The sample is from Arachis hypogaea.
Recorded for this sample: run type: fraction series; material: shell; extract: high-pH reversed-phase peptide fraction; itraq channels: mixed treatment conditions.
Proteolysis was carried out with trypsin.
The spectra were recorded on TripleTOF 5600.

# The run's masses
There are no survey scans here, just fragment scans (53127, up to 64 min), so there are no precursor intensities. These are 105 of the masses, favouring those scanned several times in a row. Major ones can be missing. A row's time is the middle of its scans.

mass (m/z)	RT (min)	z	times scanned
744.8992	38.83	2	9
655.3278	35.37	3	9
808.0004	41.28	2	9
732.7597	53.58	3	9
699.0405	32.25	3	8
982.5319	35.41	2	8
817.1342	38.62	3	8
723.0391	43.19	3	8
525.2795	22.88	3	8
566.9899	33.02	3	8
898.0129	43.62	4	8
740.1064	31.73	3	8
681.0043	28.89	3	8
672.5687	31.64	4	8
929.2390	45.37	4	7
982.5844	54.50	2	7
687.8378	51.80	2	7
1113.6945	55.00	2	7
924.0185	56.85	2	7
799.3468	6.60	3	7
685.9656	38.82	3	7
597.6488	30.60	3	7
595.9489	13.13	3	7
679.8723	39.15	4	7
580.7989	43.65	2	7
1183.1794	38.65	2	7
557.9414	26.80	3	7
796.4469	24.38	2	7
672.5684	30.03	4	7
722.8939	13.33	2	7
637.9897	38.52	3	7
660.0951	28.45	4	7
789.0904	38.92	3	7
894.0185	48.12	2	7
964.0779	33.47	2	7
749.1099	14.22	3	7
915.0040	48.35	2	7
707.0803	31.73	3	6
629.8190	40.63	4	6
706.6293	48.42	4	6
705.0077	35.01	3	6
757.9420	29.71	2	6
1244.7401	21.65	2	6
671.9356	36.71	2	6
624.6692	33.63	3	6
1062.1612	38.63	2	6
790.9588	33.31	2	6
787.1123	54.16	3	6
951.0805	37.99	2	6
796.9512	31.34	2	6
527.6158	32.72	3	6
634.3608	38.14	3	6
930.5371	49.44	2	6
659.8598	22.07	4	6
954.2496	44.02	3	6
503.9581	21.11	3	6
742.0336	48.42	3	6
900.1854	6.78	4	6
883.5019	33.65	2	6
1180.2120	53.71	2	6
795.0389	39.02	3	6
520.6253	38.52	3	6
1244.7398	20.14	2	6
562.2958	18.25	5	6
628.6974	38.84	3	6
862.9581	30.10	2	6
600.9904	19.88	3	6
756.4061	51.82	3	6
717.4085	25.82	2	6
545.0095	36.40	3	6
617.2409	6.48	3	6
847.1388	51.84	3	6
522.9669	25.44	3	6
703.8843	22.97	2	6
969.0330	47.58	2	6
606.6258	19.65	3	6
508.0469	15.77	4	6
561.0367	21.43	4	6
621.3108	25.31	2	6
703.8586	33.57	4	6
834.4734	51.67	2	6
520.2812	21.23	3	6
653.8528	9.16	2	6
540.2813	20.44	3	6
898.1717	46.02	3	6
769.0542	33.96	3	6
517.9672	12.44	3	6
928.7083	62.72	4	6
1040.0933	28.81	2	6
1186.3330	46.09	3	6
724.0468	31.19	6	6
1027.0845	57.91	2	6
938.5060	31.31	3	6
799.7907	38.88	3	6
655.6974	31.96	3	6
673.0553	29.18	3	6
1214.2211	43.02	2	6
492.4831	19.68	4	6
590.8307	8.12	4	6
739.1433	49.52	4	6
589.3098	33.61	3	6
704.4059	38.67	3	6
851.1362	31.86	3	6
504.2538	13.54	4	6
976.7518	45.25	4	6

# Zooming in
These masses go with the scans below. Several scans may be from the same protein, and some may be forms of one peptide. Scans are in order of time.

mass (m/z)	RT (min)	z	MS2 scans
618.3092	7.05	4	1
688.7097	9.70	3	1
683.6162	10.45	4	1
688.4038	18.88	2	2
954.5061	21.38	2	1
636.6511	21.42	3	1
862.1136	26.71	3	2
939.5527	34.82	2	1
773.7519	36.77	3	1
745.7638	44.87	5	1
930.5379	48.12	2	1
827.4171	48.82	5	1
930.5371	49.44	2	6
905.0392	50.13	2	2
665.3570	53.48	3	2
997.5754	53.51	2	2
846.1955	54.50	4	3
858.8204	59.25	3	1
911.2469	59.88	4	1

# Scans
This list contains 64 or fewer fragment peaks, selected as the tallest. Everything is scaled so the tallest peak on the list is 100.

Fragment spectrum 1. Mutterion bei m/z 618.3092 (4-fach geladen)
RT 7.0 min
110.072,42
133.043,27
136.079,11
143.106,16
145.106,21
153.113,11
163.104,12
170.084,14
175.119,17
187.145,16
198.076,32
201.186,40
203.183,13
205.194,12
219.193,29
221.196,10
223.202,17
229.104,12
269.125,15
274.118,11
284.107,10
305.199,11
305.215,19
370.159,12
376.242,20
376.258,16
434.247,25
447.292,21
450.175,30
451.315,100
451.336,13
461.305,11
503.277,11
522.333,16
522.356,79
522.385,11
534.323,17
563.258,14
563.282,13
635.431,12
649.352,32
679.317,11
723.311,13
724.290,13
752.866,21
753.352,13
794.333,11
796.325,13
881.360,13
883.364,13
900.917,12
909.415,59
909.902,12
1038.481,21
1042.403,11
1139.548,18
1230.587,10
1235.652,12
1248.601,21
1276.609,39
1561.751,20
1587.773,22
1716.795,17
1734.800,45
Peak annotations: no ion series assigned
Sequence: none found

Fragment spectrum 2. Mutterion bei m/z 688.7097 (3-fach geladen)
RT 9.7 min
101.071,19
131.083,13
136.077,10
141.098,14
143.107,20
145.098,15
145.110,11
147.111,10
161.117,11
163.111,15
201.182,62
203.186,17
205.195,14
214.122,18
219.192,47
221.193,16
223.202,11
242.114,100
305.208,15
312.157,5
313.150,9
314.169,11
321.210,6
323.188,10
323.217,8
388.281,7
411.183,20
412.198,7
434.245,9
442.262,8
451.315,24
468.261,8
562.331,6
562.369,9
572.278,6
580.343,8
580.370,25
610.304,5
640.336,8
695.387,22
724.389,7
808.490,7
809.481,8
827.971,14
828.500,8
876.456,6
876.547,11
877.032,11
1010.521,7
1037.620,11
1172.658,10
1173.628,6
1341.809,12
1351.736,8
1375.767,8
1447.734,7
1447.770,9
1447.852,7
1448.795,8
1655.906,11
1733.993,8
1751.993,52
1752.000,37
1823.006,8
Peak annotations: y1 +K(+304.21) at 451.315, y2 +E at 580.370, y3 +D at 695.387, y6 +TK(+304.21)L at 1341.809, y9 2+ +PTD at 827.971, y10 +P at 1752.000, y11 +A at 1823.006, b2 +(+42.01)-AQ at 242.114, b3 +A at 313.150, y10-H2O at 1733.993, b10-H2O at 1351.736, a2 at 214.122, PPTD internal at 411.183, immonium Q at 101.071
Sequence: (+42.01)-AQAPPTDTK(+304.21)LDEK(+304.21)
Assignment confidence: secure, 99%
Alternatives: none

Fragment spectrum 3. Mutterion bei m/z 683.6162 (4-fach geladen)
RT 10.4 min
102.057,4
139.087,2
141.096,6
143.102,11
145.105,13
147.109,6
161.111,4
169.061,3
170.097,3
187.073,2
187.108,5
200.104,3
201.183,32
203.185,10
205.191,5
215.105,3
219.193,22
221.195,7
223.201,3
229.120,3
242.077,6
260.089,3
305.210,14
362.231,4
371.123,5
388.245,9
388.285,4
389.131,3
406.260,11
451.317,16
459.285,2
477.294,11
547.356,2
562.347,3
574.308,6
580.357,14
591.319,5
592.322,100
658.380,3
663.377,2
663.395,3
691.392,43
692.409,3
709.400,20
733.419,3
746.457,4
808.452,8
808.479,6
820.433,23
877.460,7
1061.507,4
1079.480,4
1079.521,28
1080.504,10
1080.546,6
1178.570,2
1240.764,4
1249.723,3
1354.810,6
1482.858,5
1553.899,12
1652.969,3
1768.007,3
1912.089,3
Peak annotations: y1 +K(+304.21) at 451.317, y2 +E at 580.357, y3 +E at 709.400, y4 +V at 808.479, y5 +K(+304.21) at 1240.764, y6 +N at 1354.810, y7 +Q at 1482.858, y8 +A at 1553.899, y9 +V at 1652.969, y10 +D at 1768.007, y12 +GS at 1912.089, b1 +(+304.21)-T at 406.260, b2 +A at 477.294, b3 +D at 592.322, b4 +V at 691.392, b5 +E at 820.433, b6 +G at 877.460, b8 +SD at 1079.521, b9 +V at 1178.570, y2-H2O at 562.347, y7-NH3 2+ at 733.419, b2-H2O at 459.285, b3-H2O at 574.308, b8-H2O at 1061.507, a4 at 663.395, AQ internal at 200.104, VE internal at 229.120, GSD-H2O internal at 242.077, GSD internal at 260.089, EGSD internal at 389.131, whole tag at 305.210
Sequence: (+304.21)-TADVEGSDVAQNK(+304.21)VEEK(+304.21)
Assignment confidence: secure, 99%
Alternatives: none

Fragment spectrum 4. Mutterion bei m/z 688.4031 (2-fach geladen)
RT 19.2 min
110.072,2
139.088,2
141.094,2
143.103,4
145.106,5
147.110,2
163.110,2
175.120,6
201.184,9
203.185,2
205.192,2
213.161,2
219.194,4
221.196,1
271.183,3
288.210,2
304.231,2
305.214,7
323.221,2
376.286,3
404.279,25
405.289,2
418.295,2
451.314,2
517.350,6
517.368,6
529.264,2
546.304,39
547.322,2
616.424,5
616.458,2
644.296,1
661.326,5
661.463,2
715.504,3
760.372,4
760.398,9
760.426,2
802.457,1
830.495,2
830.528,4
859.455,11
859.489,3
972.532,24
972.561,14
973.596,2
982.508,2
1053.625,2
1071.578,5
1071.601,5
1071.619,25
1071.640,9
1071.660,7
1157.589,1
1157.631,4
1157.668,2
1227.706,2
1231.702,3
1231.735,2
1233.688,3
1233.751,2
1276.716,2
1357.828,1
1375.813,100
Peak annotations: y1 +R at 175.120, y6 at 546.304, y7 +D at 661.326, y8 +V at 760.398, y9 +V at 859.455, y10 +L at 972.561, b1 +(+304.21)-V at 404.279, b2 +L at 517.368, b3 +V at 616.424, b4 +V at 715.504, b5 +D at 830.528, y6-NH3 at 529.264, y7-NH3 at 644.296, a1 at 376.286, whole tag at 305.214
Sequence: (+304.21)-VLVVDGGGSLR
Assignment confidence: secure, 99%
Alternatives: none

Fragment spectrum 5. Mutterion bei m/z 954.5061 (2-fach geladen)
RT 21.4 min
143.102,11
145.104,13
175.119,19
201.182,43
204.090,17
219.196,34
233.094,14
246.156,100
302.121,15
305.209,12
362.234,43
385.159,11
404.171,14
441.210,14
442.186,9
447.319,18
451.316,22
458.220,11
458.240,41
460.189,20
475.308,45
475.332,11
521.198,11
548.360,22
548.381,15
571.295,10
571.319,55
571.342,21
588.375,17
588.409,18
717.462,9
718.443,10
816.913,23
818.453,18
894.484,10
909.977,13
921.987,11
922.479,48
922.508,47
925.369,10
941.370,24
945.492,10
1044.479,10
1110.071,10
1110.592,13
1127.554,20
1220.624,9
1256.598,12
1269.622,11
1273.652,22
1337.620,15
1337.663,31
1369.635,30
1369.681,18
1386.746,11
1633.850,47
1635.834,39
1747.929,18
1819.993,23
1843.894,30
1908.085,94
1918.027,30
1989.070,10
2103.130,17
Peak annotations: y1 +R at 175.119, y2 +A at 246.156, y4 +PD at 458.240, y5 +I at 571.319, y9 at 1044.479, b1 +(+304.21)-G at 362.234, b3 +II at 588.409, b9 at 1337.663, y4-NH3 at 441.210, b9-CH4SO at 1273.652, b10-CH4SO at 1386.746, a2 at 447.319, prec-H2O 2+ at 945.492
Sequence: (+304.21)-GIIEM(+15.99)ETQDIPDAR
Assignment confidence: secure, 99%
Alternatives: none

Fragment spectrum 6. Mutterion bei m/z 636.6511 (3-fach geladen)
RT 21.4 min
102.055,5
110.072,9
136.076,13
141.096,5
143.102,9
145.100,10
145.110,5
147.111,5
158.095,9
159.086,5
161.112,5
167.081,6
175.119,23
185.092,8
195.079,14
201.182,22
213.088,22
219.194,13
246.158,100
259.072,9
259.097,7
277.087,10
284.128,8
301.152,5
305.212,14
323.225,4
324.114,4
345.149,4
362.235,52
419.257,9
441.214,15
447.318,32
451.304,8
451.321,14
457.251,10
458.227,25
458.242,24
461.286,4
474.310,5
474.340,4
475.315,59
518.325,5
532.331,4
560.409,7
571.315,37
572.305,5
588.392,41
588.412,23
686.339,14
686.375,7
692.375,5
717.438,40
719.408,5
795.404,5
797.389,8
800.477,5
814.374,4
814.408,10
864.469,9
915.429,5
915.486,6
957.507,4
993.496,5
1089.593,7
Same neutral mass as scan 5, at another charge and at about the same time. The peaks in common include scan 5's b1, b3, y1, y2, y4 and y5.
Peak annotations: y1 +R at 175.119, y2 +A at 246.158, y4 +PD at 458.242, y5 +I at 571.315, y6 +D at 686.339, y7 +Q at 814.408, y8 2+ +T at 458.227, b1 +(+304.21)-G at 362.235, b2 +I at 475.315, b3 +I at 588.412, b4 +E at 717.438, b5 +M(+15.99) at 864.469, y1-NH3 at 158.095, y4-NH3 at 441.214, y7-NH3 at 797.389, b5-CH4SO at 800.477, a2 at 447.318, a3 at 560.409, PD-CO internal at 185.092, PD internal at 213.088, immonium E at 102.055, whole tag at 305.212
Sequence: (+304.21)-GIIEM(+15.99)ETQDIPDAR
Assignment confidence: secure, 99%
Alternatives: none

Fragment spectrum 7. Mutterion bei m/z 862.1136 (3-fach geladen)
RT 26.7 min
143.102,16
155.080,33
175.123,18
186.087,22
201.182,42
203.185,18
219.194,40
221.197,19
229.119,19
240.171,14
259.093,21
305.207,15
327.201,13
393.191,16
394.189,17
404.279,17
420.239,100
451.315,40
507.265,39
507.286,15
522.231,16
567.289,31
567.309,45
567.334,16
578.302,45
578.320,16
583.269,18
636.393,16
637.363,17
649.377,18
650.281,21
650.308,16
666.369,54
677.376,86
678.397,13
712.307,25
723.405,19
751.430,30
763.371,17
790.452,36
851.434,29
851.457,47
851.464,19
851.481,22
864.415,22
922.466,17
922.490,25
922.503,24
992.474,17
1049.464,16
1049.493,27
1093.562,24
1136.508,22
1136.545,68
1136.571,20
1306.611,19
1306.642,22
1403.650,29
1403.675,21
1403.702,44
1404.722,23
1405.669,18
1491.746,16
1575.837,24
Peak annotations: y3 +SMR at 393.191, y4 +E at 522.231, y5 +Q at 650.281, y6 +I at 763.371, y7 +T at 864.415, y8 +Q at 992.474, y9 +G at 1049.493, y10 +S at 1136.545, y12 +GI at 1306.642, y13 +P at 1403.702, b1 +(+304.21)-N(+0.98) at 420.239, b2 +F at 567.309, b3 +V at 666.369, b4 +G at 723.405, b5 +Q at 851.457, b6 +A at 922.490, y18-H2O 2+ at 922.466
Sequence: (+304.21)-N(+0.98)FVGQAATSPGISGQTIQESMR
Assignment confidence: secure, 99%
Alternatives: none

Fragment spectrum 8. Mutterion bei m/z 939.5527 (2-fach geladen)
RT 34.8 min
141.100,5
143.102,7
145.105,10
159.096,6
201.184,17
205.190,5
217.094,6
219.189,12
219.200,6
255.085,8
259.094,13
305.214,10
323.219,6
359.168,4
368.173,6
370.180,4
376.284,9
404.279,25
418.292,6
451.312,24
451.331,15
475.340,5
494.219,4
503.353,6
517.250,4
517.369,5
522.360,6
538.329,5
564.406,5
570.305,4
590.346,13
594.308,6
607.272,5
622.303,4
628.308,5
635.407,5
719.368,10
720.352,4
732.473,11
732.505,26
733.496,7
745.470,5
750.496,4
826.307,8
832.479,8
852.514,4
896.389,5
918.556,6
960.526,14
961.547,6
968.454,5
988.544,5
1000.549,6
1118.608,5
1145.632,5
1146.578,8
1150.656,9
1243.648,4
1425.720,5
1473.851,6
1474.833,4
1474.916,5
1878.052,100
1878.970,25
Peak annotations: y1 +K(+304.21) at 451.312, y2 +A at 522.360, y4 +PL at 732.505, y5 +W at 918.556, y10 at 1474.833, b1 +(+304.21)-V at 404.279, b3 +AD at 590.346, b5 +EI at 832.479, b6 +Q at 960.526, b8 +WP at 1243.648, a1 at 376.284, whole tag at 305.214
Sequence: (+304.21)-VADEIQWPLAK(+304.21)
Assignment confidence: secure, 99%
Alternatives: none

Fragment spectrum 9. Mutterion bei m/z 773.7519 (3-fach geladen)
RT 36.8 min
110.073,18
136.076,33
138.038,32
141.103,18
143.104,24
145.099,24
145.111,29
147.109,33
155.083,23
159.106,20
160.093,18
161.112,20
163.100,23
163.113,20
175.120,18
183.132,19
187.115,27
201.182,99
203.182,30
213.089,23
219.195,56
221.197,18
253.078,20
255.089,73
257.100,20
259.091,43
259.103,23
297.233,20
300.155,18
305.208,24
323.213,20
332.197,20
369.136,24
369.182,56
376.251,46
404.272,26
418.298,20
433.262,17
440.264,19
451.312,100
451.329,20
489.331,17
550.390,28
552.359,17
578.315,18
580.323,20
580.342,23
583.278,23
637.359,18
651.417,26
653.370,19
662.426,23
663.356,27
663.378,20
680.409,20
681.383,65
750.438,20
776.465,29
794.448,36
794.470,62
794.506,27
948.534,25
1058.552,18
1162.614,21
Peak annotations: y1 +K(+304.21) at 451.312, y2 +V at 550.390, y6 at 1058.552, b1 +(+304.21)-A at 376.251, b3 +GF at 580.342, b4 +T at 681.383, b5 +L at 794.470, b7 +PG at 948.534, b4-H2O at 663.378, b5-H2O at 776.465, immonium Y at 136.076
Sequence: (+304.21)-AGFTLPGVDVDEYTVK(+304.21)
Assignment confidence: probable, 95%
Alternatives: none

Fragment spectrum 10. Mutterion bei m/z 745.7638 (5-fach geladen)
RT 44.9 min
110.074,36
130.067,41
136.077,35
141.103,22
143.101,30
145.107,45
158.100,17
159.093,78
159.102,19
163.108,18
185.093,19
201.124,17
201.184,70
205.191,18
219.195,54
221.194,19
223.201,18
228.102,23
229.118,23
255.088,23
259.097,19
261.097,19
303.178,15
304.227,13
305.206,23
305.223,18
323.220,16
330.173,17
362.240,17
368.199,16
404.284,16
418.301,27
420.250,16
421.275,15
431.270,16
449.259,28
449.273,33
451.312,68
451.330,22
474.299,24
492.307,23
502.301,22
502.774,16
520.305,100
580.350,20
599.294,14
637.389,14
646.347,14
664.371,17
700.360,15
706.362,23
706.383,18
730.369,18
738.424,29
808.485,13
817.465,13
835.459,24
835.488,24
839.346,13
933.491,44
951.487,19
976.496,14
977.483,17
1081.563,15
Peak annotations: y1 +K(+304.21) at 451.312, y2 +E at 580.350, y4 +SA at 738.424, y5 +P at 835.488, b1 +(+304.21)-G at 362.240, b2 +S at 449.259, b3 +A at 520.305, b4 +W at 706.383, b7 +SGT at 951.487, y5-H2O at 817.465, b3-H2O at 502.301, b7-H2O at 933.491, a2 at 421.275, a3 at 492.307, immonium W at 159.093
Sequence: (+304.21)-GSAWSGTVEMVETEGEGHVFHLMNPSAEK(+304.21)
Assignment confidence: probable, 90%
Alternatives: none

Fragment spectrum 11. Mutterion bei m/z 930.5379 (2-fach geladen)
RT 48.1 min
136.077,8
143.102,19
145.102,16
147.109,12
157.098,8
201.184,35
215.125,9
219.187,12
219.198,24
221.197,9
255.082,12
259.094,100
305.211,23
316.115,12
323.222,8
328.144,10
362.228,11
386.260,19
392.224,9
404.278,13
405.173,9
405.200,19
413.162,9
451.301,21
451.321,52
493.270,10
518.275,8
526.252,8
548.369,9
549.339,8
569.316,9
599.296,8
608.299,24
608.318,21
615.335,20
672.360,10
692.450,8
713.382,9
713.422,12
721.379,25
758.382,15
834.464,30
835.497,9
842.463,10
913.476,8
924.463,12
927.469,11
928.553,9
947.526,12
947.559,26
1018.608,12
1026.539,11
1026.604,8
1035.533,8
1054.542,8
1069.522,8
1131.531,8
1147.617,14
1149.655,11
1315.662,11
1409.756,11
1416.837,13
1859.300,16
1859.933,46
Peak annotations: y1 +K(+304.21) at 451.321, y3 +FD at 713.422, y4 +E at 842.463, y5 +A at 913.476, b1 +(+304.21)-G at 362.228, b2 +M at 493.270, b3 +D at 608.299, b4 +L at 721.379, b5 +L at 834.464, b6 +L at 947.559, b7 +A at 1018.608, b8 +E at 1147.617, b10 +FD at 1409.756, whole tag at 305.211
Sequence: (+304.21)-GMDLLLAEFDK(+304.21)
Assignment confidence: secure, 99%
Alternatives: none

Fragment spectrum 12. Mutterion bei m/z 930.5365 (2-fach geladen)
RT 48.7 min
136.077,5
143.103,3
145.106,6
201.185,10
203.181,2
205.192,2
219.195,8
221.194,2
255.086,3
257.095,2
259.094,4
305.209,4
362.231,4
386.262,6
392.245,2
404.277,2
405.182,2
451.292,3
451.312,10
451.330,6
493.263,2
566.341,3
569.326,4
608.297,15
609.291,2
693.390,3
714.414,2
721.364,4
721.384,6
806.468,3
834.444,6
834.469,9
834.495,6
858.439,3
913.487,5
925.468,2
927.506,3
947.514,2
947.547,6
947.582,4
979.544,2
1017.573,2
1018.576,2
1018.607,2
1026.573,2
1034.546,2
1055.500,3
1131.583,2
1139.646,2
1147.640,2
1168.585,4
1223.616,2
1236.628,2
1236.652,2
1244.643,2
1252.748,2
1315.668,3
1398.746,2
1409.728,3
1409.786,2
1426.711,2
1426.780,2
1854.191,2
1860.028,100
Same precursor as scan 11. Recurring here: that scan's b3, b4, b5, b6, b8, b10, y1 and y5.
Peak annotations: y1 +K(+304.21) at 451.312, y2 +D at 566.341, y5 +AEF at 913.487, y6 +L at 1026.573, y7 +L at 1139.646, y8 +L at 1252.748, b1 +(+304.21)-G at 362.231, b2 +M at 493.263, b3 +D at 608.297, b4 +L at 721.384, b5 +L at 834.469, b6 +L at 947.547, b7 +A at 1018.576, b8 +E at 1147.640, b10 +FD at 1409.728, a4 at 693.390, a5 at 806.468, prec at 1860.028, whole tag at 305.209
Sequence: (+304.21)-GMDLLLAEFDK(+304.21)
Assignment confidence: secure, 99%
Alternatives: none

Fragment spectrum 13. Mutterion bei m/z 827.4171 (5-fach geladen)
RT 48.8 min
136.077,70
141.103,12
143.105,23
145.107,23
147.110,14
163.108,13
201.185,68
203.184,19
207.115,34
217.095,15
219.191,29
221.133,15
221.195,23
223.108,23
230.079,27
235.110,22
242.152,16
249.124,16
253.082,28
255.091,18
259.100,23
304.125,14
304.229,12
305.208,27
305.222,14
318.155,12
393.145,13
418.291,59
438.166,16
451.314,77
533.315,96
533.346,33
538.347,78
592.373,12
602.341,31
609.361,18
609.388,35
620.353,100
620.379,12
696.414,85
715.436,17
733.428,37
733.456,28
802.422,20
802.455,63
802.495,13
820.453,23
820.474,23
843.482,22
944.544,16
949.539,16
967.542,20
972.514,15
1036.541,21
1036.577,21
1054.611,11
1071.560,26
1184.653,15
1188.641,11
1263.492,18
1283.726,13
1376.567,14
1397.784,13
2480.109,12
Peak annotations: y1 +K(+304.21) at 451.314, b6 at 972.514, b7 +V at 1071.560, b8 +L at 1184.653, b9 +V at 1283.726, b10 +N at 1397.784
Sequence: (+304.21)-SLHSDQVLVNESASAIAALGNSNNAELLDSDLEK(+304.21)
Assignment confidence: uncertain, 60%
Alternatives: none

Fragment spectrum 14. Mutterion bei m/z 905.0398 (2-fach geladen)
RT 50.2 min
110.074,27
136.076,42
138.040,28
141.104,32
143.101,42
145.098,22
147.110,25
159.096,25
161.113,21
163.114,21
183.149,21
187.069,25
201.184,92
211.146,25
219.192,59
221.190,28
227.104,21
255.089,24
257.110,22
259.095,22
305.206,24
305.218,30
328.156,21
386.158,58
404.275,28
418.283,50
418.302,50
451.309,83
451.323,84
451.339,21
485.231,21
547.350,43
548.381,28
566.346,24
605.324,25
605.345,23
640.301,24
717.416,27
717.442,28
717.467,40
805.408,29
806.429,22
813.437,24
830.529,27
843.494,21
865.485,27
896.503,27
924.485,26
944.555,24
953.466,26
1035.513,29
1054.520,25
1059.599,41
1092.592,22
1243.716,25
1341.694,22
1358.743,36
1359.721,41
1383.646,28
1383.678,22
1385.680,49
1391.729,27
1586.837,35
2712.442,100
Peak annotations: y1 +K(+304.21) at 451.323, y2 +D at 566.346, y5 +DAI at 865.485, b1 +(+304.21)-L at 418.302, b2 +E at 547.350, b4 +GL at 717.442, b5 +I at 830.529, b6 +N at 944.555, b7 +D at 1059.599, b9 +AI at 1243.716, b10 +D at 1358.743, b10-NH3 at 1341.694, prec-NH3 2+ at 896.503
Sequence: (+304.21)-LEGLINDAIDK(+304.21)
Assignment confidence: uncertain, 50%
Alternatives: (+304.21)-LEGLINDALDK(+304.21) (uncertain, 50%)
These differ only by I and L, which have the same mass.

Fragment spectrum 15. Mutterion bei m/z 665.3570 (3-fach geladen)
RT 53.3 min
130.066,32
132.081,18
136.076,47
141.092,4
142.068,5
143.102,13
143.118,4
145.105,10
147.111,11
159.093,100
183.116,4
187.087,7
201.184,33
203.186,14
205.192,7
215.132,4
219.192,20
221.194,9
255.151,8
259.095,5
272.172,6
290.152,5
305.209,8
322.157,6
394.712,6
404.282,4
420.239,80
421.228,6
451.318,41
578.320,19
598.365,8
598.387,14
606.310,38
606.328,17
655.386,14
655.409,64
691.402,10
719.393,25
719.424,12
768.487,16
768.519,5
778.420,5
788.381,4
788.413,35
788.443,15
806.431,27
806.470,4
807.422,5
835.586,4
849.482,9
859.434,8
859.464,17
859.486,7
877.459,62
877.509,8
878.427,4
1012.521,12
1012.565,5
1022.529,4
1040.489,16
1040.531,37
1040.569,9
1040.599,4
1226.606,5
Peak annotations: y1 +K(+304.21) at 451.318, y2 +F at 598.387, y3 +G at 655.409, y4 +L at 768.487, b1 +(+304.21)-D at 420.239, b2 +W at 606.328, b3 +L at 719.393, b4 +S at 806.431, b5 +A at 877.459, b6 +Y at 1040.531, b7 +W at 1226.606, b4-H2O at 788.413, b5-H2O at 859.464, b6-H2O at 1022.529, a2 at 578.320, a3 at 691.402, immonium Y at 136.076, immonium W at 159.093, whole tag at 305.209
Sequence: (+304.21)-DWLSAYWLGFK(+304.21)
Assignment confidence: secure, 99%
Alternatives: none

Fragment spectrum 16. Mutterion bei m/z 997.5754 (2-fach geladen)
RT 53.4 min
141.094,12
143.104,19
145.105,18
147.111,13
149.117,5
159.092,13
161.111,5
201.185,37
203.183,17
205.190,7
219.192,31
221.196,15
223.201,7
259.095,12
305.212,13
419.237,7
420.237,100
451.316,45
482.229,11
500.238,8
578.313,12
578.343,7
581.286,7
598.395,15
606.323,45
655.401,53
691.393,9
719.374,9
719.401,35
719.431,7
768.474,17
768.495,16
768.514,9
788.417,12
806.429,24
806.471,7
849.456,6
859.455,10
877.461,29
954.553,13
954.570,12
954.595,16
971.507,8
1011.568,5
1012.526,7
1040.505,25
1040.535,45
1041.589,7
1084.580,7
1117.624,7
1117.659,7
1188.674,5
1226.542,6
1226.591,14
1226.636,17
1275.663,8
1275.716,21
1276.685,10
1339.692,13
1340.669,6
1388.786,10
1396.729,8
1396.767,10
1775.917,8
The same neutral mass as scan 15, at another charge and at about the same time. The peaks in common include that scan's b3, b4, b5, b6, y1, y2, y3 and y4.
Peak annotations: y1 +K(+304.21) at 451.316, y2 +F at 598.395, y3 +G at 655.401, y4 +L at 768.495, y5 +W at 954.570, y6 +Y at 1117.624, y7 +A at 1188.674, y8 +S at 1275.716, y9 +L at 1388.786, b1 +(+304.21)-D at 420.237, b2 +W at 606.323, b3 +L at 719.401, b4 +S at 806.429, b5 +A at 877.461, b6 +Y at 1040.535, b7 +W at 1226.636, b8 +L at 1339.692, b9 +G at 1396.729, b4-H2O at 788.417, b5-H2O at 859.455, a2 at 578.313, immonium W at 159.092, whole tag at 305.212
Sequence: (+304.21)-DWLSAYWLGFK(+304.21)
Assignment confidence: secure, 99%
Alternatives: none

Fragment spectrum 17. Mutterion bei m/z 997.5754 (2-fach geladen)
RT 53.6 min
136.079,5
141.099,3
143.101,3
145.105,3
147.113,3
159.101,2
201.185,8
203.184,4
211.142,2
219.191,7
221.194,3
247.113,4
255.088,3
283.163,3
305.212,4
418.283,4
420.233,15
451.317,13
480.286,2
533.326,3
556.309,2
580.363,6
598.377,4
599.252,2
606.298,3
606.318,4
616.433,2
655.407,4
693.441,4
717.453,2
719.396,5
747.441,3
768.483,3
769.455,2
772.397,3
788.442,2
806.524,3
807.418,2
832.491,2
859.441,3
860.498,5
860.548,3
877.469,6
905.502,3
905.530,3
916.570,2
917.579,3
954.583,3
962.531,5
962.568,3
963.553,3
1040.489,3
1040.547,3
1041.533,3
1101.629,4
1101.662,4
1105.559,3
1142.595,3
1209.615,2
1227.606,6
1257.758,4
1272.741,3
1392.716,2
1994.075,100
The same precursor as scan 16 and at about the same time. Shared peaks include that scan's b2, b3, b5, b6, y1, y3, y4 and y5.
Peak annotations: y1 +K(+304.21) at 451.317, y2 +F at 598.377, y3 +G at 655.407, y4 +L at 768.483, y5 +W at 954.583, b1 +(+304.21)-D at 420.233, b2 +W at 606.318, b3 +L at 719.396, b5 +SA at 877.469, b6 +Y at 1040.547, whole tag at 305.212
Sequence: (+304.21)-DWLSAYWLGFK(+304.21)
Assignment confidence: secure, 99%
Alternatives: none

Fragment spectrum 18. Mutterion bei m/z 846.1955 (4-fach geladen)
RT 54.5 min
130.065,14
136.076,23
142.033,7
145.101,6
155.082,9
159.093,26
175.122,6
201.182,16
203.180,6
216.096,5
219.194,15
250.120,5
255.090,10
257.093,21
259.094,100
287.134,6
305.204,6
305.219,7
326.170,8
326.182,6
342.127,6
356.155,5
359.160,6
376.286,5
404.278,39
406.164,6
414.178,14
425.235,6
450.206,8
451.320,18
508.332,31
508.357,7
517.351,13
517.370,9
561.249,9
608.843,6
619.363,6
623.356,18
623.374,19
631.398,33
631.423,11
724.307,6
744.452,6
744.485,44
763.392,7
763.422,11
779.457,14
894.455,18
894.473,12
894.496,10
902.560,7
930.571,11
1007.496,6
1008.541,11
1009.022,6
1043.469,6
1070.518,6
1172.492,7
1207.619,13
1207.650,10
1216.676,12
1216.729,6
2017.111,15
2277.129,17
Peak annotations: y1 +K(+304.21) at 451.320, y2 +G at 508.332, y3 +N(+0.98) at 623.374, y5 +GV at 779.457, b1 +(+304.21)-V at 404.278, b2 +L at 517.370, b3 +N at 631.398, b4 +L at 744.485, b5 +W at 930.571, b8 +TNA at 1216.676, a1 at 376.286, TNA internal at 287.134, PGMQ internal at 414.178, PGMQF internal at 561.249, PGMQFY internal at 724.307, immonium Y at 136.076, immonium W at 159.093
Sequence: (+304.21)-VLNLWTNAPGMQFYTANYVNGVN(+0.98)GK(+304.21) selected as M+1
Assignment confidence: probable, 90%
Alternatives: none

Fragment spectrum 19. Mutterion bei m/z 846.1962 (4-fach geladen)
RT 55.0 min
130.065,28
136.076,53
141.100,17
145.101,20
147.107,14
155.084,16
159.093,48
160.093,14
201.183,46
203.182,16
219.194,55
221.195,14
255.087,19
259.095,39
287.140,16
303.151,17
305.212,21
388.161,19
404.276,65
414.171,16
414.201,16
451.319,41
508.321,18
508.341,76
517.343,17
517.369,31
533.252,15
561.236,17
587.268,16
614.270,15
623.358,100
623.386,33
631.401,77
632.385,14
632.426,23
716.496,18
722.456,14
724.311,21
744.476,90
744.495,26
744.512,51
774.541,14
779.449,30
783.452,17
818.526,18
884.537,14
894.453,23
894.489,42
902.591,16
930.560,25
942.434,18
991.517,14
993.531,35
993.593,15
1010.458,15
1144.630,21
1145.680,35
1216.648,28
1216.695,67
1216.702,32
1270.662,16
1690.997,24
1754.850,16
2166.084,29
Peak annotations: y1 +K(+304.21) at 451.319, y2 +G at 508.341, y3 +N(+0.98) at 623.358, y5 +GV at 779.449, b1 +(+304.21)-V at 404.276, b2 +L at 517.369, b3 +N at 631.401, b4 +L at 744.495, b5 +W at 930.560, b7 +TN at 1145.680, b8 +A at 1216.702, a4 at 716.496, PGMQFY internal at 724.311, immonium Y at 136.076, immonium W at 159.093, whole tag at 305.212
Sequence: (+304.21)-VLNLWTNAPGMQFYTANYVNGVN(+0.98)GK(+304.21) selected as M+1
Assignment confidence: probable, 90%
Alternatives: none

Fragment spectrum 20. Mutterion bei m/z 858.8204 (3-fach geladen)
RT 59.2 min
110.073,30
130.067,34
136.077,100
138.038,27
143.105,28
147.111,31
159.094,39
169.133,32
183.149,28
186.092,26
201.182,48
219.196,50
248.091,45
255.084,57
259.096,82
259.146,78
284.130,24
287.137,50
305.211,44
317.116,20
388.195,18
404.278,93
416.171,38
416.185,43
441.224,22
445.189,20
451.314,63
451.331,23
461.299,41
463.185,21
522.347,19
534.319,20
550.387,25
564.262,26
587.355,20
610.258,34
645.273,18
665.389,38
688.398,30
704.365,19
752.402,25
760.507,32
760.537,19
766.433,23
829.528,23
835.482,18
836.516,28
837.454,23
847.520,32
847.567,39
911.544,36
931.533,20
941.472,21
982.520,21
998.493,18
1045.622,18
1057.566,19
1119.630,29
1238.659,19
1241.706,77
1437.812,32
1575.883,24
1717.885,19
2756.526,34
Peak annotations: y7 at 829.528, y11 at 1241.706, y13 +PV at 1437.812, b1 +(+304.21)-V at 404.278, b3 +FN at 665.389, b5 +LG at 835.482, y2-NH3 at 287.137, b6-H2O at 931.533, b8-H2O at 1119.630, whole tag at 305.211
Sequence: (+304.21)-VFNLGNTSPVPVSELVSILER
Assignment confidence: favoured, 65%
Alternatives: none

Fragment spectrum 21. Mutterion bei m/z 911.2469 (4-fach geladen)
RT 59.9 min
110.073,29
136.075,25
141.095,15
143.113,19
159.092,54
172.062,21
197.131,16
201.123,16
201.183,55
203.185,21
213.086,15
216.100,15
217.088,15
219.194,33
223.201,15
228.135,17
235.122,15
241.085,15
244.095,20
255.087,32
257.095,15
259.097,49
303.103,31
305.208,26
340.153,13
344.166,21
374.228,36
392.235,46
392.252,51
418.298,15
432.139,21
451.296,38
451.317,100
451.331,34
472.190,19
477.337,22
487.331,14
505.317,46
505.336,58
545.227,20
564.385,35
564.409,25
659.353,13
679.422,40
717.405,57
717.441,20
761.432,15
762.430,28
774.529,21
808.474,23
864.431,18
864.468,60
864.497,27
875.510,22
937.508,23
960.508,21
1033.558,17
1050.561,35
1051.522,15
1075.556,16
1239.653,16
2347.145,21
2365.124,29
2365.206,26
Peak annotations: y1 +K(+304.21) at 451.317, y2 +I at 564.409, y3 +D at 679.422, y4 +E at 808.474, y5 +E at 937.508, b1 +(+304.21)-S at 392.252, b2 +I at 505.336, b4 +PD at 717.405, b5 +F at 864.468, b6 +W at 1050.561, b18 at 2365.206, b19 2+ +L at 1239.653, y6-H2O at 1033.558, b18-H2O at 2347.145, a2 at 477.337, immonium H at 110.073, immonium W at 159.092
Sequence: (+304.21)-SIPDFWLTAFMSHPTLSELLNEEDIK(+304.21)
Assignment confidence: probable, 90%
Alternatives: none

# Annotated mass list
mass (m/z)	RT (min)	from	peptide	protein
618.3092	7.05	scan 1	no label	-
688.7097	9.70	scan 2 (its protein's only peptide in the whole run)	(+42.01)-AQAPPTDTK(+304.21)LDEK(+304.21)	THO complex subunit 2 (A0A445DNF9) (rests on one peptide)
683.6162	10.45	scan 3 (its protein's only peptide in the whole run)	(+304.21)-TADVEGSDVAQNK(+304.21)VEEK(+304.21)	MBD domain-containing protein (A0A445AW10) (rests on one peptide)
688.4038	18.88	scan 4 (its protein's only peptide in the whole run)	(+304.21)-VLVVDGGGSLR	4-hydroxy-4-methyl-2-oxoglutarate aldolase (A0A444ZR08) (rests on one peptide)
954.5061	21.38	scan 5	(+304.21)-GIIEM(+15.99)ETQDIPDAR	ATP synthase 24 kDa subunit, mitochondrial (A0A444ZXJ8)
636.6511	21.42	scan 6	(+304.21)-GIIEM(+15.99)ETQDIPDAR	ATP synthase 24 kDa subunit, mitochondrial (A0A444ZXJ8)
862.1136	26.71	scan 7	(+304.21)-N(+0.98)FVGQAATSPGISGQTIQESMR	2-oxoglutarate dehydrogenase, mitochondrial (A0A445DAD3)
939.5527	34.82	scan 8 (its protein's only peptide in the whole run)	(+304.21)-VADEIQWPLAK(+304.21)	Senescence domain-containing protein (A0A444WUM3) (rests on one peptide)
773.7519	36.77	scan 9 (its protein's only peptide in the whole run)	(+304.21)-AGFTLPGVDVDEYTVK(+304.21)	Methyltransferase type 11 domain-containing protein (A0A444ZBJ0) (rests on one peptide)
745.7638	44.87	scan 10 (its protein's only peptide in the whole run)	(+304.21)-GSAWSGTVEMVETEGEGHVFHLMNPSAEK(+304.21)	Alpha/beta hydrolase fold-3 domain-containing protein (A0A445B746) (rests on one peptide)
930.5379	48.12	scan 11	(+304.21)-GMDLLLAEFDK(+304.21)	ATP synthase 24 kDa subunit, mitochondrial (A0A444ZXJ8)
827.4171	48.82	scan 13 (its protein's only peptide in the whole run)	(+304.21)-SLHSDQVLVNESASAIAALGNSNNAELLDSDLEK(+304.21) (uncertain)	Dihydrolipoamide acetyltransferase component of pyruvate dehydrogenase complex (A0A445AWR5), if the peptide is right (rests on one peptide)
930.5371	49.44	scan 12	(+304.21)-GMDLLLAEFDK(+304.21)	ATP synthase 24 kDa subunit, mitochondrial (A0A444ZXJ8)
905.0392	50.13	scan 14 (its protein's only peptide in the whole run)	(+304.21)-LEGLINDAIDK(+304.21) (I or L uncertain)	Helicase ATP-binding domain-containing protein (A0A445AJ00) (rests on one peptide)
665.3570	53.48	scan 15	(+304.21)-DWLSAYWLGFK(+304.21)	2-oxoglutarate dehydrogenase, mitochondrial (A0A445DAD3)
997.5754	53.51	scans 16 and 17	(+304.21)-DWLSAYWLGFK(+304.21)	2-oxoglutarate dehydrogenase, mitochondrial (A0A445DAD3)
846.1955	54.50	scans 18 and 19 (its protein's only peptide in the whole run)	(+304.21)-VLNLWTNAPGMQFYTANYVNGVN(+0.98)GK(+304.21) selected as M+1	Aldose 1-epimerase (A0A445D1Z9) (rests on one peptide)
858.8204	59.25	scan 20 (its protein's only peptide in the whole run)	(+304.21)-VFNLGNTSPVPVSELVSILER (uncertain)	UDP-glucuronate 4-epimerase (A0A445E727), if the peptide is right (rests on one peptide)
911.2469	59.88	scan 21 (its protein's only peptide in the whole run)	(+304.21)-SIPDFWLTAFMSHPTLSELLNEEDIK(+304.21)	Uncharacterized protein (A0A445EJD7) (rests on one peptide)

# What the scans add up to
- Scans 5, 6, 11 and 12: 2 peptides of ATP synthase 24 kDa subunit, mitochondrial (Ahy_B03g063526, A0A444ZXJ8). These scans cover residues 106-119 and 166-176 of its 241 residues.
- Scans 7, 15, 16 and 17: 2 peptides of 2-oxoglutarate dehydrogenase, mitochondrial (Ahy_A04g017206, A0A445DAD3). These scans cover residues 108-129 and 580-590 of its 1051 residues.